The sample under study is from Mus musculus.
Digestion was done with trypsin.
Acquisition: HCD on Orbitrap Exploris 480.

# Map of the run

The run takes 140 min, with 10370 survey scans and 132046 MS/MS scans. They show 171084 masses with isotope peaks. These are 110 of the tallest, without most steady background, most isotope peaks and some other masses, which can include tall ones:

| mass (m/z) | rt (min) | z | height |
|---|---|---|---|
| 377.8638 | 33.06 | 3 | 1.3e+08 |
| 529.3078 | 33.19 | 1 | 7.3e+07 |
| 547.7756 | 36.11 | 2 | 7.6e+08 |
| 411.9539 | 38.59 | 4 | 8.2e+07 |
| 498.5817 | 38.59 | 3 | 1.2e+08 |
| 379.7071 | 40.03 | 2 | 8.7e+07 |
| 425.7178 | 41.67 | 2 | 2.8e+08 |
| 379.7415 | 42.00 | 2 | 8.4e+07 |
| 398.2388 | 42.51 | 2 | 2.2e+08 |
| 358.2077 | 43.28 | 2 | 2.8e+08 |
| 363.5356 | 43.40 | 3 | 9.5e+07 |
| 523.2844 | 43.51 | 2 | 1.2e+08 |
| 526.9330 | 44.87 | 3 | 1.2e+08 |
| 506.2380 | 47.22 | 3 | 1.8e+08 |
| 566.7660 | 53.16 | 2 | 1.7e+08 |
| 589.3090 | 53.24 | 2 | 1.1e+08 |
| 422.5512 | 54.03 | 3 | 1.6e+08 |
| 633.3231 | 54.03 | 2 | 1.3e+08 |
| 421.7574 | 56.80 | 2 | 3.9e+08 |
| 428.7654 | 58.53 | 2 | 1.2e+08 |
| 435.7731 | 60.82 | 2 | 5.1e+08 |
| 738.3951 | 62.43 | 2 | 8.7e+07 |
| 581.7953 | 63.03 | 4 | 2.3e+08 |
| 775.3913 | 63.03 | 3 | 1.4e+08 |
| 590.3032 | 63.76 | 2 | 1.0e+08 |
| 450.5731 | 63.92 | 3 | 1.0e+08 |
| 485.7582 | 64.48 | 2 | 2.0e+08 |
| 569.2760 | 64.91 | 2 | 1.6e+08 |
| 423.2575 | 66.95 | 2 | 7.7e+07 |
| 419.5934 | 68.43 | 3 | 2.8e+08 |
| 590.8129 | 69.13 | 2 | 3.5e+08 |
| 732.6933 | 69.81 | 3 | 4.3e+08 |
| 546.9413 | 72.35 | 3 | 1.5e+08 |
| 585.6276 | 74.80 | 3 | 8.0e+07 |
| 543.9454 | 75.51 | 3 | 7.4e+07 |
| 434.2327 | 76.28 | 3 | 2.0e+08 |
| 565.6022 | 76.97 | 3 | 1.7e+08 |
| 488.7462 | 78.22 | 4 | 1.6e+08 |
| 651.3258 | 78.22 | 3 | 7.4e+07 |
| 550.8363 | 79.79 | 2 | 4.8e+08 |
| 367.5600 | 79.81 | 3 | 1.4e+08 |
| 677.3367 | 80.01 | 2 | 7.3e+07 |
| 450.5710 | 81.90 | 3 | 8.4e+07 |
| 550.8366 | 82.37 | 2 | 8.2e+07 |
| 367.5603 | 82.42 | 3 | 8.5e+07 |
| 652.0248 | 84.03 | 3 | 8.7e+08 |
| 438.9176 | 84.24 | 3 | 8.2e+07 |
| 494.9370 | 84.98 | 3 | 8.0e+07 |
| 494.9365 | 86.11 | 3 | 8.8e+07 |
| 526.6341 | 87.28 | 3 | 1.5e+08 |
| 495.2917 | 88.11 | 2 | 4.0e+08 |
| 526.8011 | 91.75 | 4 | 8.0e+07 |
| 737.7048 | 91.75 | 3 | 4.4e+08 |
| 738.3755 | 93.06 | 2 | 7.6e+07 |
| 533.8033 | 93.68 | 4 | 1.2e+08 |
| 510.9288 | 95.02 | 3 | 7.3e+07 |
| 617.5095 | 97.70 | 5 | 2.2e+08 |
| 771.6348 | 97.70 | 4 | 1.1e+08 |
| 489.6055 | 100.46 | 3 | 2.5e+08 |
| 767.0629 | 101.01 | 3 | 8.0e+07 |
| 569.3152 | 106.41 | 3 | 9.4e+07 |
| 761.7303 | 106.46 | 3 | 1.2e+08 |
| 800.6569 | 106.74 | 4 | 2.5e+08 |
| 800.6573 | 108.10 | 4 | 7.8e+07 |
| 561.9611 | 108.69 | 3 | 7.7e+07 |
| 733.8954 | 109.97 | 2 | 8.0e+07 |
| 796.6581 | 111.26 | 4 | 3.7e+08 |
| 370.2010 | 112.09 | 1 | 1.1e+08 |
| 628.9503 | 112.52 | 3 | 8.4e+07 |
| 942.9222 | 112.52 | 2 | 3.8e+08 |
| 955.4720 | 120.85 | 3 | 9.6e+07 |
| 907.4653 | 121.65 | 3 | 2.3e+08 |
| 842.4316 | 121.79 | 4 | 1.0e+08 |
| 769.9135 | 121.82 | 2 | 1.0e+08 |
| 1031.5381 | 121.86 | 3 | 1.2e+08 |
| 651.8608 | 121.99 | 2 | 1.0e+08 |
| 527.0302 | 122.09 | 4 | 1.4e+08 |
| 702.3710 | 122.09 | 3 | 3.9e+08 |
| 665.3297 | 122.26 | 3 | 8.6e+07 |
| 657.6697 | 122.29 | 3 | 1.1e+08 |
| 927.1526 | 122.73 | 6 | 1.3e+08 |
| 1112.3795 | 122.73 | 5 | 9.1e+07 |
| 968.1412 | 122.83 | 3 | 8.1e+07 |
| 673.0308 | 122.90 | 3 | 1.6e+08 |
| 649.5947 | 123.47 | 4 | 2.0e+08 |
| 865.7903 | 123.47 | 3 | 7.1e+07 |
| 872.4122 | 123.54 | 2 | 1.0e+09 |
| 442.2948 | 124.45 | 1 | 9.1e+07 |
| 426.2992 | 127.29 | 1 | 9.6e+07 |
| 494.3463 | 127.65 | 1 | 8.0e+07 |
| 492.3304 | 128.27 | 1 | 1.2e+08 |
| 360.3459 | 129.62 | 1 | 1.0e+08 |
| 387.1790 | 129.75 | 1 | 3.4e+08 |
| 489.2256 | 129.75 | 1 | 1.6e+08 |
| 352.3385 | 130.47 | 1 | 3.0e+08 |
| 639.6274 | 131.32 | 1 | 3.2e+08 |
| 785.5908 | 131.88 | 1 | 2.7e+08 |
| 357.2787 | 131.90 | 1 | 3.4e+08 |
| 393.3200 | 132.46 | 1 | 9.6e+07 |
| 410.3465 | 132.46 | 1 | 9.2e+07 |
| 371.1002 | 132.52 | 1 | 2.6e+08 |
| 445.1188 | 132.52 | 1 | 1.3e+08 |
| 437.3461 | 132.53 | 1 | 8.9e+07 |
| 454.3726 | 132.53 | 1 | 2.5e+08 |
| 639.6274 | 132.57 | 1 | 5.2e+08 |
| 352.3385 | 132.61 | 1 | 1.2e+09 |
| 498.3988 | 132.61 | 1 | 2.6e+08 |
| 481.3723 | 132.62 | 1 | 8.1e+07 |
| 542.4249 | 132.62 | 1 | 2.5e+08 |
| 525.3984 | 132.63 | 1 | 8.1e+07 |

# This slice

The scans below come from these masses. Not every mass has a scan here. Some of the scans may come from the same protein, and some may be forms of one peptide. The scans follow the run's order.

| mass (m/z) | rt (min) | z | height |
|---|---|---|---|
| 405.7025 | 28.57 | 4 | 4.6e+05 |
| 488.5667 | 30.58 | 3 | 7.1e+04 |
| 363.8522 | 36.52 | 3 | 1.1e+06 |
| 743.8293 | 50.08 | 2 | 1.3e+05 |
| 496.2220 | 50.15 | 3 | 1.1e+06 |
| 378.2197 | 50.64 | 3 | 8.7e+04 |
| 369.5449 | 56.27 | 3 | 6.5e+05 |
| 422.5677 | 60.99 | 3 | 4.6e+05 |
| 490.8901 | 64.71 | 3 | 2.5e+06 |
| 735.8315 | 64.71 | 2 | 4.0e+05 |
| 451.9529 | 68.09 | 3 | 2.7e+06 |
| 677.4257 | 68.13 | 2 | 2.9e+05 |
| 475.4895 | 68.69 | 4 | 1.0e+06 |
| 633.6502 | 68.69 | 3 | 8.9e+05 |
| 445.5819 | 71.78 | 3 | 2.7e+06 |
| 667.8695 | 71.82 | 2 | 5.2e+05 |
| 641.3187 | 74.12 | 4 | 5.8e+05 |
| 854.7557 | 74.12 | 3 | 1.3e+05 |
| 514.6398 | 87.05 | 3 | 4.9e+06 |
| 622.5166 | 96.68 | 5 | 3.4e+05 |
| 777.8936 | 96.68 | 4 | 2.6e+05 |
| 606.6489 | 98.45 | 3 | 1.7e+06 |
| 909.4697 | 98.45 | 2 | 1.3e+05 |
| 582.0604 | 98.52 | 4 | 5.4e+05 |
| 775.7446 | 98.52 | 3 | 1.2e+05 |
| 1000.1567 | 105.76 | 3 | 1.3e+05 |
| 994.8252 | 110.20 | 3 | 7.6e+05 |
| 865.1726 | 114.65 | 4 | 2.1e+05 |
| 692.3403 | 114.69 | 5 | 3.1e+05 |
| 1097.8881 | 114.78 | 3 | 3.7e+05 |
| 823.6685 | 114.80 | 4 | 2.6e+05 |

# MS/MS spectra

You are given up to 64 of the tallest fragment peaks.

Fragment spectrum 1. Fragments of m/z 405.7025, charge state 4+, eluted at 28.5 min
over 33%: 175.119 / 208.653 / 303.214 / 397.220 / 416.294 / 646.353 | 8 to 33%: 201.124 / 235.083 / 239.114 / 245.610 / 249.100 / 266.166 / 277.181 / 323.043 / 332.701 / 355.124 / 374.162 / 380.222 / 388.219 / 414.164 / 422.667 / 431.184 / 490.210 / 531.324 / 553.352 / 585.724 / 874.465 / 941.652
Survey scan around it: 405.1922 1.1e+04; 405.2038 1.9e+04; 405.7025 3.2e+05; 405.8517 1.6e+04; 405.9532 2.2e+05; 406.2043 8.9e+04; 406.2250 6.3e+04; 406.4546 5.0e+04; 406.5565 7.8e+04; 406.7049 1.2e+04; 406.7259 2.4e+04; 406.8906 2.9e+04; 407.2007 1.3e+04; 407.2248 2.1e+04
What each peak is: [(175.119, "y1"), (208.653, "y3^2"), (235.083, "b2-NH3"), (239.114, "internal HT"), (245.610, "b4^2"), (266.166, "y4^2"), (303.214, "y2"), (380.222, "y6^2"), (416.294, "y3"), (422.667, "b7-NH3^2"), (431.184, "b7^2"), (531.324, "y4"), (646.353, "y5"), (874.465, "y7")]
Match: NHTHQQDIDDLKR [confident]

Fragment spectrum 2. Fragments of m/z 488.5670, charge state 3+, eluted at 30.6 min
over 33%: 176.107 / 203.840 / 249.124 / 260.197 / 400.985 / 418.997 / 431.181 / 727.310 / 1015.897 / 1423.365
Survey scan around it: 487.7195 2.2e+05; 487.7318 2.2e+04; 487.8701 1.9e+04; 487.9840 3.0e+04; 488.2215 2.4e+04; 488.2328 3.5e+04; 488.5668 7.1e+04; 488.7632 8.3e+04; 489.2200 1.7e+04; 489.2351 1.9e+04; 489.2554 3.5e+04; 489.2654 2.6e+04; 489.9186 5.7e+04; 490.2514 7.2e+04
What each peak is: [(260.197, "y2"), (431.181, "b7^2")]
Match: NHTHQQDIDDLK [tentative]

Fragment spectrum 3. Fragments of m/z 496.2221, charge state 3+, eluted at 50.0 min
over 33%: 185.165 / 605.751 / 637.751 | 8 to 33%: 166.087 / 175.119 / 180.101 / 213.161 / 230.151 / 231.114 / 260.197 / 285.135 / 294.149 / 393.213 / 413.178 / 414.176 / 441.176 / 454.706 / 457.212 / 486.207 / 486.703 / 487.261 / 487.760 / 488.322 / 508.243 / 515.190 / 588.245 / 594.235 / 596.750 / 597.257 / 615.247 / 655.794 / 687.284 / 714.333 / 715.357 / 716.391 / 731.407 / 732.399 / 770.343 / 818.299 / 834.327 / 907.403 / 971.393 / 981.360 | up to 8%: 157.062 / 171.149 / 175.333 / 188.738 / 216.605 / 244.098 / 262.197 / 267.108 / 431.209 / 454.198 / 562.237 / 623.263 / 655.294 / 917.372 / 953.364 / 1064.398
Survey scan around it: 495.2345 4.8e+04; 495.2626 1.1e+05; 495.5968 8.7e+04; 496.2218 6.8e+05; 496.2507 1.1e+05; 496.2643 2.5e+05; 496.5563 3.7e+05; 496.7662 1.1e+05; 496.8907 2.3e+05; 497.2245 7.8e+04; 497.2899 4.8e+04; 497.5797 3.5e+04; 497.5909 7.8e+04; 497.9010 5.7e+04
What each peak is: [(185.165, "a2"), (213.161, "b2"), (230.151, "y2-CH4SO"), (294.149, "y2"), (393.213, "y3-CH4SO"), (414.176, "internal EHF"), (454.198, "y7-CH4SO^2"), (457.212, "y3"), (486.207, "y7^2"), (508.243, "y4-CH4SO"), (515.190, "internal HFDD"), (562.237, "y9-CH4SO^2"), (588.245, "b10-H2O^2"), (594.235, "y9^2"), (597.257, "b10^2"), (605.751, "y10-CH4SO^2"), (623.263, "y5-CH4SO"), (637.751, "y10^2"), (687.284, "y11^2"), (834.327, "y6"), (953.364, "y7-H2O"), (971.393, "y7")]
Match: LVSSEHFDDYM[+15.9949]K [confident]

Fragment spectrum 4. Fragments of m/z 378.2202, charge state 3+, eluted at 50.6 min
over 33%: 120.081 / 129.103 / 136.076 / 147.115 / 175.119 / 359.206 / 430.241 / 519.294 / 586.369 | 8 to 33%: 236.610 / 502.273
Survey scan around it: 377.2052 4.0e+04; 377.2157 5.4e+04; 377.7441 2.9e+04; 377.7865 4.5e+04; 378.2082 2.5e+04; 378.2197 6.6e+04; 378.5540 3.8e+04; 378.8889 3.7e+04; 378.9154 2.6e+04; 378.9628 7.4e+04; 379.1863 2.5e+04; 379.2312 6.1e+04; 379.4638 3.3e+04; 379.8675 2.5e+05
What each peak is: [(136.076, "imm Y"), (175.119, "y1"), (359.206, "y3"), (430.241, "y4"), (502.273, "b4-NH3"), (519.294, "b4")]
Match: KLYNIAAPSR [fairly confident]

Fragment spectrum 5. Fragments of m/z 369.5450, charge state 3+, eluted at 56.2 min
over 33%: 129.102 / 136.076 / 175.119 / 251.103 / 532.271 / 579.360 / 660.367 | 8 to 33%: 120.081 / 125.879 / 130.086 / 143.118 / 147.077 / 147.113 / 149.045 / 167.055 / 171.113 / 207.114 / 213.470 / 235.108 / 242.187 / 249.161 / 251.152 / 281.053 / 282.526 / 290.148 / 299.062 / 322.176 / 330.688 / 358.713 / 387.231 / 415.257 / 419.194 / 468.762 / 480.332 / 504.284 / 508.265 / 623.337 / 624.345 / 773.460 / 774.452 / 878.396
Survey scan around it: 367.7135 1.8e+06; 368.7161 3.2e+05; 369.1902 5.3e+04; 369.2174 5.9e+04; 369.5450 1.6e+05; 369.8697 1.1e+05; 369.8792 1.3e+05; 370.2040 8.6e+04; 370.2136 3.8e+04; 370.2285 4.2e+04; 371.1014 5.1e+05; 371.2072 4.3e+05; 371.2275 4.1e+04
What each peak is: [(136.076, "imm Y"), (143.118, "a2"), (171.113, "b2"), (175.119, "y1"), (207.114, "internal AY-CO"), (235.108, "internal AY"), (242.187, "internal IK"), (290.148, "y2"), (322.176, "y5-NH3^2"), (330.688, "y5^2"), (387.231, "y6^2"), (419.194, "y3"), (468.762, "y7^2"), (504.284, "y8^2"), (532.271, "y4"), (660.367, "y5"), (773.460, "y6")]
Match: VAYIKLEDR [confident]

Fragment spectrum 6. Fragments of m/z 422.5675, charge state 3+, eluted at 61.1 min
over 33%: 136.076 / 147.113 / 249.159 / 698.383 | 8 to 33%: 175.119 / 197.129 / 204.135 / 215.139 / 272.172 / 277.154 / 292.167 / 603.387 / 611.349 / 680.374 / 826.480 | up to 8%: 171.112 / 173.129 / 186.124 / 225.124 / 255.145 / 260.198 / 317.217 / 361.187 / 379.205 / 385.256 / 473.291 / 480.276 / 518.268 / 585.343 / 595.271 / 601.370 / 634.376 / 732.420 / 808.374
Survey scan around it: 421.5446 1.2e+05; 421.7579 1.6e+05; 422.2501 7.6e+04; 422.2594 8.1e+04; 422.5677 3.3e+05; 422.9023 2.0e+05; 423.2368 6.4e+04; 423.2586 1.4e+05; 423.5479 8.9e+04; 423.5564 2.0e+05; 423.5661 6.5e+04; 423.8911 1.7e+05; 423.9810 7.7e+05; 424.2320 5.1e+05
What each peak is: [(136.076, "imm Y"), (175.119, "y1"), (249.159, "a2"), (255.145, "y2-NH3"), (272.172, "y2"), (277.154, "b2"), (292.167, "internal YK"), (385.256, "y3"), (611.349, "y5"), (680.374, "y6-H2O"), (698.383, "y6"), (826.480, "y7")]
Match: YIYKSPELPR [confident]

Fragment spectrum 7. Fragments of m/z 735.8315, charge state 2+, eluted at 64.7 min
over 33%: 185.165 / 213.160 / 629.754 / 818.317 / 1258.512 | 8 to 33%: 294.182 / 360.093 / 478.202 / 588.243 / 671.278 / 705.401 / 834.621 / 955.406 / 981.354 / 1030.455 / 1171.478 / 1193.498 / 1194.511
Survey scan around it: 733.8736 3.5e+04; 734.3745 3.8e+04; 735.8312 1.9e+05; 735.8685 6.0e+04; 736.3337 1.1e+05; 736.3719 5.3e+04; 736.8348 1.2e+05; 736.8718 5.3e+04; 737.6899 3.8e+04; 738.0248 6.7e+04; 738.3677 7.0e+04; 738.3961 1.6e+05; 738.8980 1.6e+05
Against scan 3, this peptide measures about 16.00 Da lighter. Recurring here: scan 3's b2. Shifted by that mass, divided by the ion's charge: that scan's y7 to 955.406, y7^2 to 478.202, y10^2 to 629.754.
What each peak is: [(185.165, "a2"), (213.160, "b2"), (478.202, "y7^2"), (588.243, "b10-H2O^2"), (629.754, "y10^2"), (671.278, "y5"), (955.406, "y7"), (1030.455, "b9"), (1171.478, "y9"), (1193.498, "b10"), (1194.511, "b10 M+1"), (1258.512, "y10")]
Match: LVSSEHFDDYMK [confident]

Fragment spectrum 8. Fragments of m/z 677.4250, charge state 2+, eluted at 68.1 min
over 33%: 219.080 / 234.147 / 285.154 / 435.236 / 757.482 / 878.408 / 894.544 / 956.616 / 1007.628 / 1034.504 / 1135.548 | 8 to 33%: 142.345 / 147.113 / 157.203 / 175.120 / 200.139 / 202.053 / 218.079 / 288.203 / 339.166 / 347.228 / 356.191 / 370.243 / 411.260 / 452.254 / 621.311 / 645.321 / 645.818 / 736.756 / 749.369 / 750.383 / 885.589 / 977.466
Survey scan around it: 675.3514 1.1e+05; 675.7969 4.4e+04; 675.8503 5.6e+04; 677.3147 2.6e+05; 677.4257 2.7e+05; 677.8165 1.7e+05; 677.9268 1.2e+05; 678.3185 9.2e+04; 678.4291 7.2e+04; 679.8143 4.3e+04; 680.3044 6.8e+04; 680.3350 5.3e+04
What each peak is: [(147.113, "y1"), (200.139, "internal AK"), (234.147, "y2"), (285.154, "b3"), (347.228, "y3"), (356.191, "internal GNLA"), (370.243, "y7-H2O^2"), (411.260, "internal PTVI"), (452.254, "b5-NH3"), (757.482, "y7"), (885.589, "y8"), (894.544, "b9"), (956.616, "y9"), (1007.628, "b10")]
Match: LGNLAKPTVIISK [confident]

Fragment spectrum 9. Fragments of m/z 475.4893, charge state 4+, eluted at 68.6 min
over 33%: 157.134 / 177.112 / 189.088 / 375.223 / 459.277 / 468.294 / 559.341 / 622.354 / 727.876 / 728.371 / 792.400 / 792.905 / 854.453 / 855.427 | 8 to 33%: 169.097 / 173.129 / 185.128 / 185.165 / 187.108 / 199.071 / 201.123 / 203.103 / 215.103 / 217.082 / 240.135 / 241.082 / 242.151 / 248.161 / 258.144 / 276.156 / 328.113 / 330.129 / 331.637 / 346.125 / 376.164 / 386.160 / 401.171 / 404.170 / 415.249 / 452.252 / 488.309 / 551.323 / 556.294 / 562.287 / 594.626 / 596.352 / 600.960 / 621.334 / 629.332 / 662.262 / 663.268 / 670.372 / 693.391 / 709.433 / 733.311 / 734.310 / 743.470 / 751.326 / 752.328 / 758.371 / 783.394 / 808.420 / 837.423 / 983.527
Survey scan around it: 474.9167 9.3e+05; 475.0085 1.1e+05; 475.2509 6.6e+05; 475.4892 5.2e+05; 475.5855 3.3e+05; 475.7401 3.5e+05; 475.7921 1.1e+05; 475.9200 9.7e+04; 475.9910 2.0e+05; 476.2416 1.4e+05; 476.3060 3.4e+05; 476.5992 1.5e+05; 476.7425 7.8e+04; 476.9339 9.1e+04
What each peak is: [(187.108, "a2"), (215.103, "b2"), (248.161, "y2"), (328.113, "internal DTE-H2O"), (346.125, "internal DTE"), (562.287, "y14^3"), (629.332, "y5"), (670.372, "y11^2"), (727.876, "y12^2"), (758.371, "y6"), (783.394, "y13-H2O^2"), (792.400, "y13^2"), (792.905, "y13^2 M+1"), (837.423, "y7-H2O"), (855.427, "y7"), (983.527, "y8")]
Match: VDTEDVEKKPESFFTK [confident]
Probably co-isolated: EHHFEAIALVEK (3+), giving y2 276.156, y3 375.223, b3 404.170, y4 488.309, y7 743.470

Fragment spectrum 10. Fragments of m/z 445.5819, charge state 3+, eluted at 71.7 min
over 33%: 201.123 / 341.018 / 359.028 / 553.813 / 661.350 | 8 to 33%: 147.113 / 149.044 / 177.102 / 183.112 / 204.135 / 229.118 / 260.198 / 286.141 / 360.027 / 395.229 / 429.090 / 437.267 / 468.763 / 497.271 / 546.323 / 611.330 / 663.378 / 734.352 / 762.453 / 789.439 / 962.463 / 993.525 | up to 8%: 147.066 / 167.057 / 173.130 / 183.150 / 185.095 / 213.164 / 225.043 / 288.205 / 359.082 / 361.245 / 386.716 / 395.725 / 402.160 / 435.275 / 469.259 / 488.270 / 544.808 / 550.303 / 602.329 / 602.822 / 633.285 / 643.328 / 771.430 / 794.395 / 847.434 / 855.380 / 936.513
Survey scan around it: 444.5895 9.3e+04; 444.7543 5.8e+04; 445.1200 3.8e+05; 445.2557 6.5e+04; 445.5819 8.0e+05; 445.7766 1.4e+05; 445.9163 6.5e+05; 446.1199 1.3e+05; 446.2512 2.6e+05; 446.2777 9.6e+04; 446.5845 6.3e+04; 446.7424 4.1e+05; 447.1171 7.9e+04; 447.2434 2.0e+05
What each peak is: [(147.113, "y1"), (201.123, "a2"), (229.118, "b2"), (260.198, "y2"), (286.141, "internal DLG"), (361.245, "y3"), (386.716, "y7-NH3^2"), (395.229, "y7^2"), (402.160, "internal DGQT"), (468.763, "y8^2"), (488.270, "y9-H2O^2"), (497.271, "y9^2"), (544.808, "y10-H2O^2"), (546.323, "y5"), (553.813, "y10^2"), (602.329, "y11-H2O^2"), (602.822, "y11-NH3^2"), (611.330, "y11^2"), (661.350, "y6"), (771.430, "y7-H2O"), (789.439, "y7"), (936.513, "y8"), (993.525, "y9")]
Match: LDLGFKDGQTIK [confident]

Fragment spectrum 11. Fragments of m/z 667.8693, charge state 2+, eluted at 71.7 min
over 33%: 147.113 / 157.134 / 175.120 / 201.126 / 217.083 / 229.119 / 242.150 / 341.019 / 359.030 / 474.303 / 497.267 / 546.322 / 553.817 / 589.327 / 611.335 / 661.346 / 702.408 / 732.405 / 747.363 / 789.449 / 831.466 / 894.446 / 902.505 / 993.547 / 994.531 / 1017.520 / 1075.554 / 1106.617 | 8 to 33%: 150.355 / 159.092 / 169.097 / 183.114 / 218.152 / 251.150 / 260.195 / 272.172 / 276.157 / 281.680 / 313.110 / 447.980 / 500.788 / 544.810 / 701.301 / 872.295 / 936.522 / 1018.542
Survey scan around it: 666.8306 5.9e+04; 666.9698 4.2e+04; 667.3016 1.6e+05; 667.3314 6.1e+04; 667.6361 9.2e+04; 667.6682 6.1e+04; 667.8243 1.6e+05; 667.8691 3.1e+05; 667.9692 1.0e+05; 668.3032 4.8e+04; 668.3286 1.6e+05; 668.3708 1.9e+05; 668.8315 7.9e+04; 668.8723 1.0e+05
The same neutral mass as scan 10, in a different charge state and at about the same time. The peaks in common include that scan's y5, y6, y7, y8, y9, y9^2, y10^2 and y11^2.
What each peak is: [(147.113, "y1"), (201.126, "a2"), (229.119, "b2"), (260.195, "y2"), (497.267, "y9^2"), (544.810, "y10-H2O^2"), (546.322, "y5"), (553.817, "y10^2"), (611.335, "y11^2"), (661.346, "y6"), (789.449, "y7"), (936.522, "y8"), (993.547, "y9"), (1075.554, "b10"), (1106.617, "y10")]
Match: LDLGFKDGQTIK [confident]

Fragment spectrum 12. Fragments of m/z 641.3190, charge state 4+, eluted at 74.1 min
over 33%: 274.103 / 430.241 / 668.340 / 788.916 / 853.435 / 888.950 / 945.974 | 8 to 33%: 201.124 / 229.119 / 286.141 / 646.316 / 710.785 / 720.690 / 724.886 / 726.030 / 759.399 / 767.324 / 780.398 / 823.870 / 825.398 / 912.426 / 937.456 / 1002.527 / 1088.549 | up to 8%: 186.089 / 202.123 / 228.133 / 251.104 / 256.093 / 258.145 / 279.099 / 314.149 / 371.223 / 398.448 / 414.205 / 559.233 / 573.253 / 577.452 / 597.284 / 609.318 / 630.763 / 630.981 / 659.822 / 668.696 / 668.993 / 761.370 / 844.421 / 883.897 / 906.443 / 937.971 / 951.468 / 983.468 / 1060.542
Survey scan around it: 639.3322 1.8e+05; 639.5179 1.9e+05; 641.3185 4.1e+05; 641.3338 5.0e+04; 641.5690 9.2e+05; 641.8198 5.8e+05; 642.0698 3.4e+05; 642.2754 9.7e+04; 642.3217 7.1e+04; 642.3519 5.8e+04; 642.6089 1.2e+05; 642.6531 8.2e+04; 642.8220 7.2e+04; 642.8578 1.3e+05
What each peak is: [(186.089, "internal NA"), (201.124, "internal LS"), (228.133, "internal IN"), (229.119, "internal DL"), (256.093, "b3-H2O"), (274.103, "b3"), (286.141, "internal GDL"), (430.241, "y4"), (559.233, "b6"), (630.981, "y17^3"), (646.316, "y6"), (659.822, "y12-NH3^2"), (668.340, "y12^2"), (724.886, "y13^2"), (726.030, "y20^3"), (759.399, "y7"), (780.398, "y14-NH3^2"), (788.916, "y14^2"), (825.398, "b16-NH3^2"), (844.421, "y15-H2O^2"), (853.435, "y15^2"), (888.950, "y16^2"), (937.456, "y17-NH3^2"), (945.974, "y17^2"), (1002.527, "y18^2"), (1088.549, "y20^2")]
Match: TGDLGDINAEQLPGREHLSEPGTR [confident]

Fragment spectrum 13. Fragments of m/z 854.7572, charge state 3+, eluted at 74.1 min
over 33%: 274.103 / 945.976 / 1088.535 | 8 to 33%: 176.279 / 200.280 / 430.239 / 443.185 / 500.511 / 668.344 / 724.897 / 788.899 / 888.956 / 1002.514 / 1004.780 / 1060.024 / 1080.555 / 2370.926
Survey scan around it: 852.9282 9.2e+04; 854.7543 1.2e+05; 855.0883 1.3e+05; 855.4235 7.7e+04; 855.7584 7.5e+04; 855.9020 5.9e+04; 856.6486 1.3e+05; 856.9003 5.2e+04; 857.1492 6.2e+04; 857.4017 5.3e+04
Same neutral mass as scan 12, at another charge and at about the same time. Shared peaks include that scan's y4, y12^2, y13^2, y14^2, y16^2, y17^2, y18^2 and y20^2.
What each peak is: [(274.103, "b3"), (430.239, "y4"), (443.185, "internal NAEQ"), (668.344, "y12^2"), (724.897, "y13^2"), (788.899, "y14^2"), (888.956, "y16^2"), (945.976, "y17^2"), (1002.514, "y18^2"), (1060.024, "y19^2"), (1088.535, "y20^2")]
Match: TGDLGDINAEQLPGREHLSEPGTR [fairly confident]

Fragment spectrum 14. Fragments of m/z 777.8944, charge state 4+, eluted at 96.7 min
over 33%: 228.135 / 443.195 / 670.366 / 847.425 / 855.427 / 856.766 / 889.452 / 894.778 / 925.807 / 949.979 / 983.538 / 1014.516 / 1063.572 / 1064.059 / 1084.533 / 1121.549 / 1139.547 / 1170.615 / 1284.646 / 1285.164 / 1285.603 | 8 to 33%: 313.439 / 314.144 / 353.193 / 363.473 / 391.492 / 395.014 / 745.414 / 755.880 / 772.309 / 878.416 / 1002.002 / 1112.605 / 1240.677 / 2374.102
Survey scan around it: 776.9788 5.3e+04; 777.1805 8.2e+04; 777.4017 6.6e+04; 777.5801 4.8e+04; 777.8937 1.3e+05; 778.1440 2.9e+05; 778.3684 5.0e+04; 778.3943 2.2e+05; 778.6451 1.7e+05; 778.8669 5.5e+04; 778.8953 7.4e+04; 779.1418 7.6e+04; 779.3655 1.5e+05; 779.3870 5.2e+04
Relative to scan 9, this peptide measures about 1209.62 Da heavier. Shared peaks include that scan's y7, y8 and y11^2.
What each peak is: [(314.144, "b3"), (443.195, "internal PMVD"), (670.366, "y11^2"), (855.427, "y7"), (856.766, "y22^3"), (894.778, "y23^3"), (949.979, "y16^2"), (983.538, "y8"), (1063.572, "y18^2"), (1170.615, "y20^2"), (1240.677, "y10"), (1284.646, "y22^2")]
Match: AQNLNPMVDVKVDTEDVEKKPESFFTK [fairly confident]

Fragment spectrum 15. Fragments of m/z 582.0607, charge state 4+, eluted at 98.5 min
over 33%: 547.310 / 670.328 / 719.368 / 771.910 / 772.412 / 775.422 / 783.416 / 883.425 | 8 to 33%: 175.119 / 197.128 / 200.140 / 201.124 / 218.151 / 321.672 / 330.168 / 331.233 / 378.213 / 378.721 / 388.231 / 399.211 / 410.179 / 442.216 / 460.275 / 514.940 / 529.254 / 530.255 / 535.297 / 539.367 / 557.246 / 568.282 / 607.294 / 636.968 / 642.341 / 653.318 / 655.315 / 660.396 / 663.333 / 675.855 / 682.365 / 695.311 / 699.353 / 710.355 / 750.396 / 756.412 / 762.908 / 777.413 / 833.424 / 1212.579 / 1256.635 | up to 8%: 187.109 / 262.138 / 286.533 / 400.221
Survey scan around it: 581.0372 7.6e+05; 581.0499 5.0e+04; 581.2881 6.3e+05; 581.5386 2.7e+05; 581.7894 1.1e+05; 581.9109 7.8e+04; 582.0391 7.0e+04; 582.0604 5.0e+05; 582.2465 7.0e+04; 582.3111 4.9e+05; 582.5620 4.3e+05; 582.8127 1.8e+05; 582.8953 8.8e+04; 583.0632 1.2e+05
What each peak is: [(200.140, "y2-H2O"), (201.124, "y2-NH3"), (218.151, "y2"), (330.168, "internal LSE"), (331.233, "y3"), (410.179, "b4"), (460.275, "y4"), (514.940, "y14^3"), (529.254, "a5"), (547.310, "y5"), (557.246, "b5"), (568.282, "internal PQRAD"), (642.341, "a6"), (655.315, "internal PQRADS"), (660.396, "y6"), (670.328, "b6"), (675.855, "b12^2"), (710.355, "b13-H2O^2"), (719.368, "b13^2"), (762.908, "y14-H2O^2"), (771.910, "y14^2"), (772.412, "y14^2 M+1"), (775.422, "y7"), (783.416, "b7"), (833.424, "b15^2")]
Match: SGQHFLIPQRADSLDLSELAK [confident]

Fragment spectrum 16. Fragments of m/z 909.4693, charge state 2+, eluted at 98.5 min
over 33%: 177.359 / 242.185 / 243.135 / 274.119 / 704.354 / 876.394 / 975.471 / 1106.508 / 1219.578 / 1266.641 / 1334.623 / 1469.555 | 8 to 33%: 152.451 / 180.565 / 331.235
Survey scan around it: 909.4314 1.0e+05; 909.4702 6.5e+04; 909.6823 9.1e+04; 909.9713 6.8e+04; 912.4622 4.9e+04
What each peak is: [(242.185, "internal IK"), (243.135, "b2"), (704.354, "y6"), (876.394, "y8"), (975.471, "y9"), (1106.508, "y10"), (1219.578, "y11"), (1334.623, "y12")]
Match: IEIKDLMVGDEASELR [fairly confident]

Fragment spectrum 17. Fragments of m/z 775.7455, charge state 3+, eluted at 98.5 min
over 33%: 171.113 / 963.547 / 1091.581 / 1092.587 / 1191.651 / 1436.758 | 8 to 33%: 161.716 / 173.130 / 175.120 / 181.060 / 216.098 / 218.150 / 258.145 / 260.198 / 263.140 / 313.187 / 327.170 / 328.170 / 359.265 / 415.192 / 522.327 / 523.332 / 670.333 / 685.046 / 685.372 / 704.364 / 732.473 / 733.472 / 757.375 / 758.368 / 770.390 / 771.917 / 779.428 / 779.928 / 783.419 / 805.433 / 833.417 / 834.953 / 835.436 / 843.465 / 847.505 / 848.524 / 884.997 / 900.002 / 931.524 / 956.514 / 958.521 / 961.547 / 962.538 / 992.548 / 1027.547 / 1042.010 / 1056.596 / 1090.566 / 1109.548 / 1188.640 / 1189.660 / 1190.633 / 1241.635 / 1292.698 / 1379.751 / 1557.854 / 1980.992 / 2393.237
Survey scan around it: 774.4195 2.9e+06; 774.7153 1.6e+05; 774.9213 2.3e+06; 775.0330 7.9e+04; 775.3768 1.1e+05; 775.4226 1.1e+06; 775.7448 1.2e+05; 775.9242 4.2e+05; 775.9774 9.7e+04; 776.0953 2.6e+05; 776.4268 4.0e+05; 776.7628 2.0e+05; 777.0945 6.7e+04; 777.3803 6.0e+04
Same neutral mass as scan 15, in a different charge state and at about the same time. Shared peaks include scan 15's b6, b7, b15^2, y2 and y14^2.
What each peak is: [(218.150, "y2"), (670.333, "b6"), (685.046, "y18^3"), (771.917, "y14^2"), (783.419, "b7"), (833.417, "b15^2"), (884.997, "y16^2"), (958.521, "y17^2"), (1090.566, "y10")]
Match: SGQHFLIPQRADSLDLSELAK [fairly confident]

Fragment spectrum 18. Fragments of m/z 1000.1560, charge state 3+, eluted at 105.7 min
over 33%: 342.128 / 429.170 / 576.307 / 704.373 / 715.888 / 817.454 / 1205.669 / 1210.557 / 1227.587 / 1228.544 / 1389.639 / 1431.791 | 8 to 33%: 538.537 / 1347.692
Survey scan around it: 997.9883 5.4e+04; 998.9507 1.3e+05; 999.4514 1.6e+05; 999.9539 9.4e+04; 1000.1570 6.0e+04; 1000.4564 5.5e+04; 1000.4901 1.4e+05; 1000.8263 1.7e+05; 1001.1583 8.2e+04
What each peak is: [(342.128, "internal PED"), (576.307, "y6"), (704.373, "y7"), (715.888, "y14^2"), (817.454, "y8"), (1205.669, "y11"), (1210.557, "b11-NH3"), (1227.587, "b11")]
Match: GLTM[+15.9949]LDHEQVSPEDPGAQFLIQTGSVGR [tentative]

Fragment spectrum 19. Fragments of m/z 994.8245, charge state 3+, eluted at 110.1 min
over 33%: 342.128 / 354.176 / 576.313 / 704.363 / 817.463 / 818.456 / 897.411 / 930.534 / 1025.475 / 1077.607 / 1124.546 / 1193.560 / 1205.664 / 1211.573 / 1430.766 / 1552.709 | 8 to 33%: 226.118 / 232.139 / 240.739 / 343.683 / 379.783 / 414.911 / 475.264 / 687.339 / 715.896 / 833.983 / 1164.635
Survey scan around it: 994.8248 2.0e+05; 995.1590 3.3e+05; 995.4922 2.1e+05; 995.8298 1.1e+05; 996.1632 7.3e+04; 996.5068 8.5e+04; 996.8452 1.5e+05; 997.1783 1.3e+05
What each peak is: [(226.118, "internal PGA"), (232.139, "y2"), (342.128, "internal PED"), (343.683, "y7-H2O^2"), (354.176, "internal PGAQ"), (475.264, "y5"), (576.313, "y6"), (687.339, "y7-NH3"), (704.363, "y7"), (715.896, "y14^2"), (817.463, "y8"), (897.411, "b8"), (930.534, "y9"), (1025.475, "b9"), (1077.607, "y10"), (1124.546, "b10"), (1193.560, "b11-H2O"), (1205.664, "y11"), (1211.573, "b11"), (1430.766, "y14"), (1552.709, "b14")]
Match: GLTMLDHEQVSPEDPGAQFLIQTGSVGR [fairly confident]

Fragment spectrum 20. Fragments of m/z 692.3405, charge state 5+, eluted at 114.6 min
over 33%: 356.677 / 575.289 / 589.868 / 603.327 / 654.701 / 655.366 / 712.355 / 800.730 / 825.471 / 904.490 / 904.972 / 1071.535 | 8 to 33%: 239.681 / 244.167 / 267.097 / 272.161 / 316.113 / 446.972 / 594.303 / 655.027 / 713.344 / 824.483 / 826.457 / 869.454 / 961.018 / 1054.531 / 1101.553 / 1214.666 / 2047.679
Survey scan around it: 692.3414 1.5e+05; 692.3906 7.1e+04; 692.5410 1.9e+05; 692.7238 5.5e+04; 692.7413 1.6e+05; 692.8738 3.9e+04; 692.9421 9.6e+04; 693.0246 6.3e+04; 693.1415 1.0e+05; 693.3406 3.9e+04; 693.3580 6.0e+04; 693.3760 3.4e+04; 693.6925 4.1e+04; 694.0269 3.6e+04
What each peak is: [(272.161, "internal LAS"), (316.113, "internal EDA"), (356.677, "y7^2"), (575.289, "y6"), (603.327, "y17^3"), (655.366, "y12-H2O^2"), (712.355, "y7"), (904.490, "y17^2"), (961.018, "y18^2"), (1214.666, "y11")]
Match: NAQGKDQMWYEDALASNHAIILYLHGNAGTR [tentative]

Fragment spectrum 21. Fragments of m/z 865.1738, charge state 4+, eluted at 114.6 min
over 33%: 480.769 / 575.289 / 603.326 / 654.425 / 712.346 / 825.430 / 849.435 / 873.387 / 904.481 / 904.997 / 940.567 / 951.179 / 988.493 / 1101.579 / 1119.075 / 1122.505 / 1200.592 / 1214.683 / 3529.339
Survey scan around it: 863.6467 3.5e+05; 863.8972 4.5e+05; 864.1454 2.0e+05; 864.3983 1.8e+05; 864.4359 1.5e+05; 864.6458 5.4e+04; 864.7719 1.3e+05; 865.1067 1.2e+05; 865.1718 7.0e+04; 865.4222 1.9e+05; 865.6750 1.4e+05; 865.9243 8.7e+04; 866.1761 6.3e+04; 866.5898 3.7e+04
What each peak is: [(575.289, "y6"), (603.326, "y17^3"), (712.346, "y7"), (825.430, "y8"), (873.387, "b8"), (904.481, "y17^2"), (988.493, "y9"), (1101.579, "y10"), (1122.505, "b20^2")]
Match: NAQGKDQMWYEDALASNHAIILYLHGNAGTR [fairly confident]

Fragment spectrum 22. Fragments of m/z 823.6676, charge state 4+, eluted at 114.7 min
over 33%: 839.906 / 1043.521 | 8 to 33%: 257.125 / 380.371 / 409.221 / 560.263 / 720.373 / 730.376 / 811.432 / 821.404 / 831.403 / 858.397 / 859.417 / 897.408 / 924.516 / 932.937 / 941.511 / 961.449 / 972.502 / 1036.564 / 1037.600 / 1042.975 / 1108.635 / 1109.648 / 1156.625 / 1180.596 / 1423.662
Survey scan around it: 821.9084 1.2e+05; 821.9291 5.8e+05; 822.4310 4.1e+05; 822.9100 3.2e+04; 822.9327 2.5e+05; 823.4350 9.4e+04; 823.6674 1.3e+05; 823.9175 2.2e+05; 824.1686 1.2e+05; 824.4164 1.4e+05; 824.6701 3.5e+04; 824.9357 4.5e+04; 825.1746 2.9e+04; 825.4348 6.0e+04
What each peak is: [(257.125, "b3"), (409.221, "y3"), (720.373, "y6"), (811.432, "b8"), (839.906, "y16^2"), (924.516, "b9"), (932.937, "y18^2"), (961.449, "y19^2"), (1037.600, "b10"), (1042.975, "y20^2"), (1108.635, "b11"), (1109.648, "b11 M+1"), (1180.596, "y11")]
Match: AGQILQAELLAVYGADPGTQDSSGKTPVDYAR [fairly confident]
Probably co-isolated: ASSFVLALEPELESR (2+), giving y6 730.376, y7 859.417, y8 972.502, y10 1156.625

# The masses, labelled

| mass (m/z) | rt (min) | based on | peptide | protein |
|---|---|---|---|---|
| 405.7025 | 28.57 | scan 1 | NHTHQQDIDDLKR | Max |
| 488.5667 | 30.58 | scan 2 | NHTHQQDIDDLK (uncertain) | Max, if the peptide is right |
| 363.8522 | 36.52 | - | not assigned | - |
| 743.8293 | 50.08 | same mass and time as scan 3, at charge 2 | LVSSEHFDDYM[+15.9949]K | Pmp2 |
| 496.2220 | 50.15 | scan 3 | LVSSEHFDDYM[+15.9949]K | Pmp2 |
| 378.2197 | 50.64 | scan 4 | KLYNIAAPSR | Abhd12 |
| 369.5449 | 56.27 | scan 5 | VAYIKLEDR | Necap2 |
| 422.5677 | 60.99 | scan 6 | YIYKSPELPR | Abhd12 |
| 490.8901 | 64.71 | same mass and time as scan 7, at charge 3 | LVSSEHFDDYMK | Pmp2 |
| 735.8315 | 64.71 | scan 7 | LVSSEHFDDYMK | Pmp2 |
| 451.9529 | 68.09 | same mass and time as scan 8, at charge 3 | LGNLAKPTVIISK | Pmp2 |
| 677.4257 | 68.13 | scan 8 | LGNLAKPTVIISK | Pmp2 |
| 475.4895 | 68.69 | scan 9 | VDTEDVEKKPESFFTK | Sae1 |
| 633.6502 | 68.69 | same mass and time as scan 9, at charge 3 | VDTEDVEKKPESFFTK | Sae1 |
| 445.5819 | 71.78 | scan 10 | LDLGFKDGQTIK | Necap2 |
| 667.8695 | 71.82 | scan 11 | LDLGFKDGQTIK | Necap2 |
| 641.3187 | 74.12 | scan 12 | TGDLGDINAEQLPGREHLSEPGTR | Plaa |
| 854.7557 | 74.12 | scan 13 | TGDLGDINAEQLPGREHLSEPGTR | Plaa |
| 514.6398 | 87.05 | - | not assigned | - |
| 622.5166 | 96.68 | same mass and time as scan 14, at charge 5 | AQNLNPMVDVKVDTEDVEKKPESFFTK | Sae1 |
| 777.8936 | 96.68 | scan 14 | AQNLNPMVDVKVDTEDVEKKPESFFTK | Sae1 |
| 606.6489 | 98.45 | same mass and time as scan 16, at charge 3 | IEIKDLMVGDEASELR | Actr2 |
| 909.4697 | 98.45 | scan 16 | IEIKDLMVGDEASELR | Actr2 |
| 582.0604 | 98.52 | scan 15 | SGQHFLIPQRADSLDLSELAK | Git2 |
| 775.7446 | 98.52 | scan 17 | SGQHFLIPQRADSLDLSELAK | Git2 |
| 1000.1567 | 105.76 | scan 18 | GLTM[+15.9949]LDHEQVSPEDPGAQFLIQTGSVGR (uncertain) | Sae1, if the peptide is right |
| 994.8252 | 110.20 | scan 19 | GLTMLDHEQVSPEDPGAQFLIQTGSVGR | Sae1 |
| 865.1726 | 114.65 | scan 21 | NAQGKDQMWYEDALASNHAIILYLHGNAGTR | Abhd12 |
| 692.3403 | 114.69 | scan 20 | NAQGKDQMWYEDALASNHAIILYLHGNAGTR (uncertain) | Abhd12, if the peptide is right |
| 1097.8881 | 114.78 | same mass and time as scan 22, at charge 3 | AGQILQAELLAVYGADPGTQDSSGKTPVDYAR | Git2 |
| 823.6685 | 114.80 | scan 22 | AGQILQAELLAVYGADPGTQDSSGKTPVDYAR | Git2 |

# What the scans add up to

- Scans 3, 7 and 8: 2 peptides of Myelin P2 protein (Pmp2, P24526). These scans cover residues 11-22 and 33-45 of its 132 residues.
- Scans 4, 6 and 21: 3 peptides of Lysophosphatidylserine lipase ABHD12 (Abhd12, Q99LR1). These scans cover residues 151-181, 343-352 and 374-383 of its 398 residues. Scan 20 may belong here too.
- Scans 5, 10 and 11: 2 peptides of Adaptin ear-binding coat-associated protein 2 (Necap2, Q9D1J1). These scans cover residues 54-62 and 148-159 of its 266 residues.
- Scans 9, 14 and 19: 3 peptides of SUMO-activating enzyme subunit 1 (Sae1, Q9R1T2). These scans cover residues 66-93 and 103-129 of its 350 residues. Scan 18 may belong here too.
- Scans 15, 17 and 22: 2 peptides of ARF GTPase-activating protein GIT2 (Git2, Q9JLQ2). These scans cover residues 177-208 and 243-263 of its 708 residues.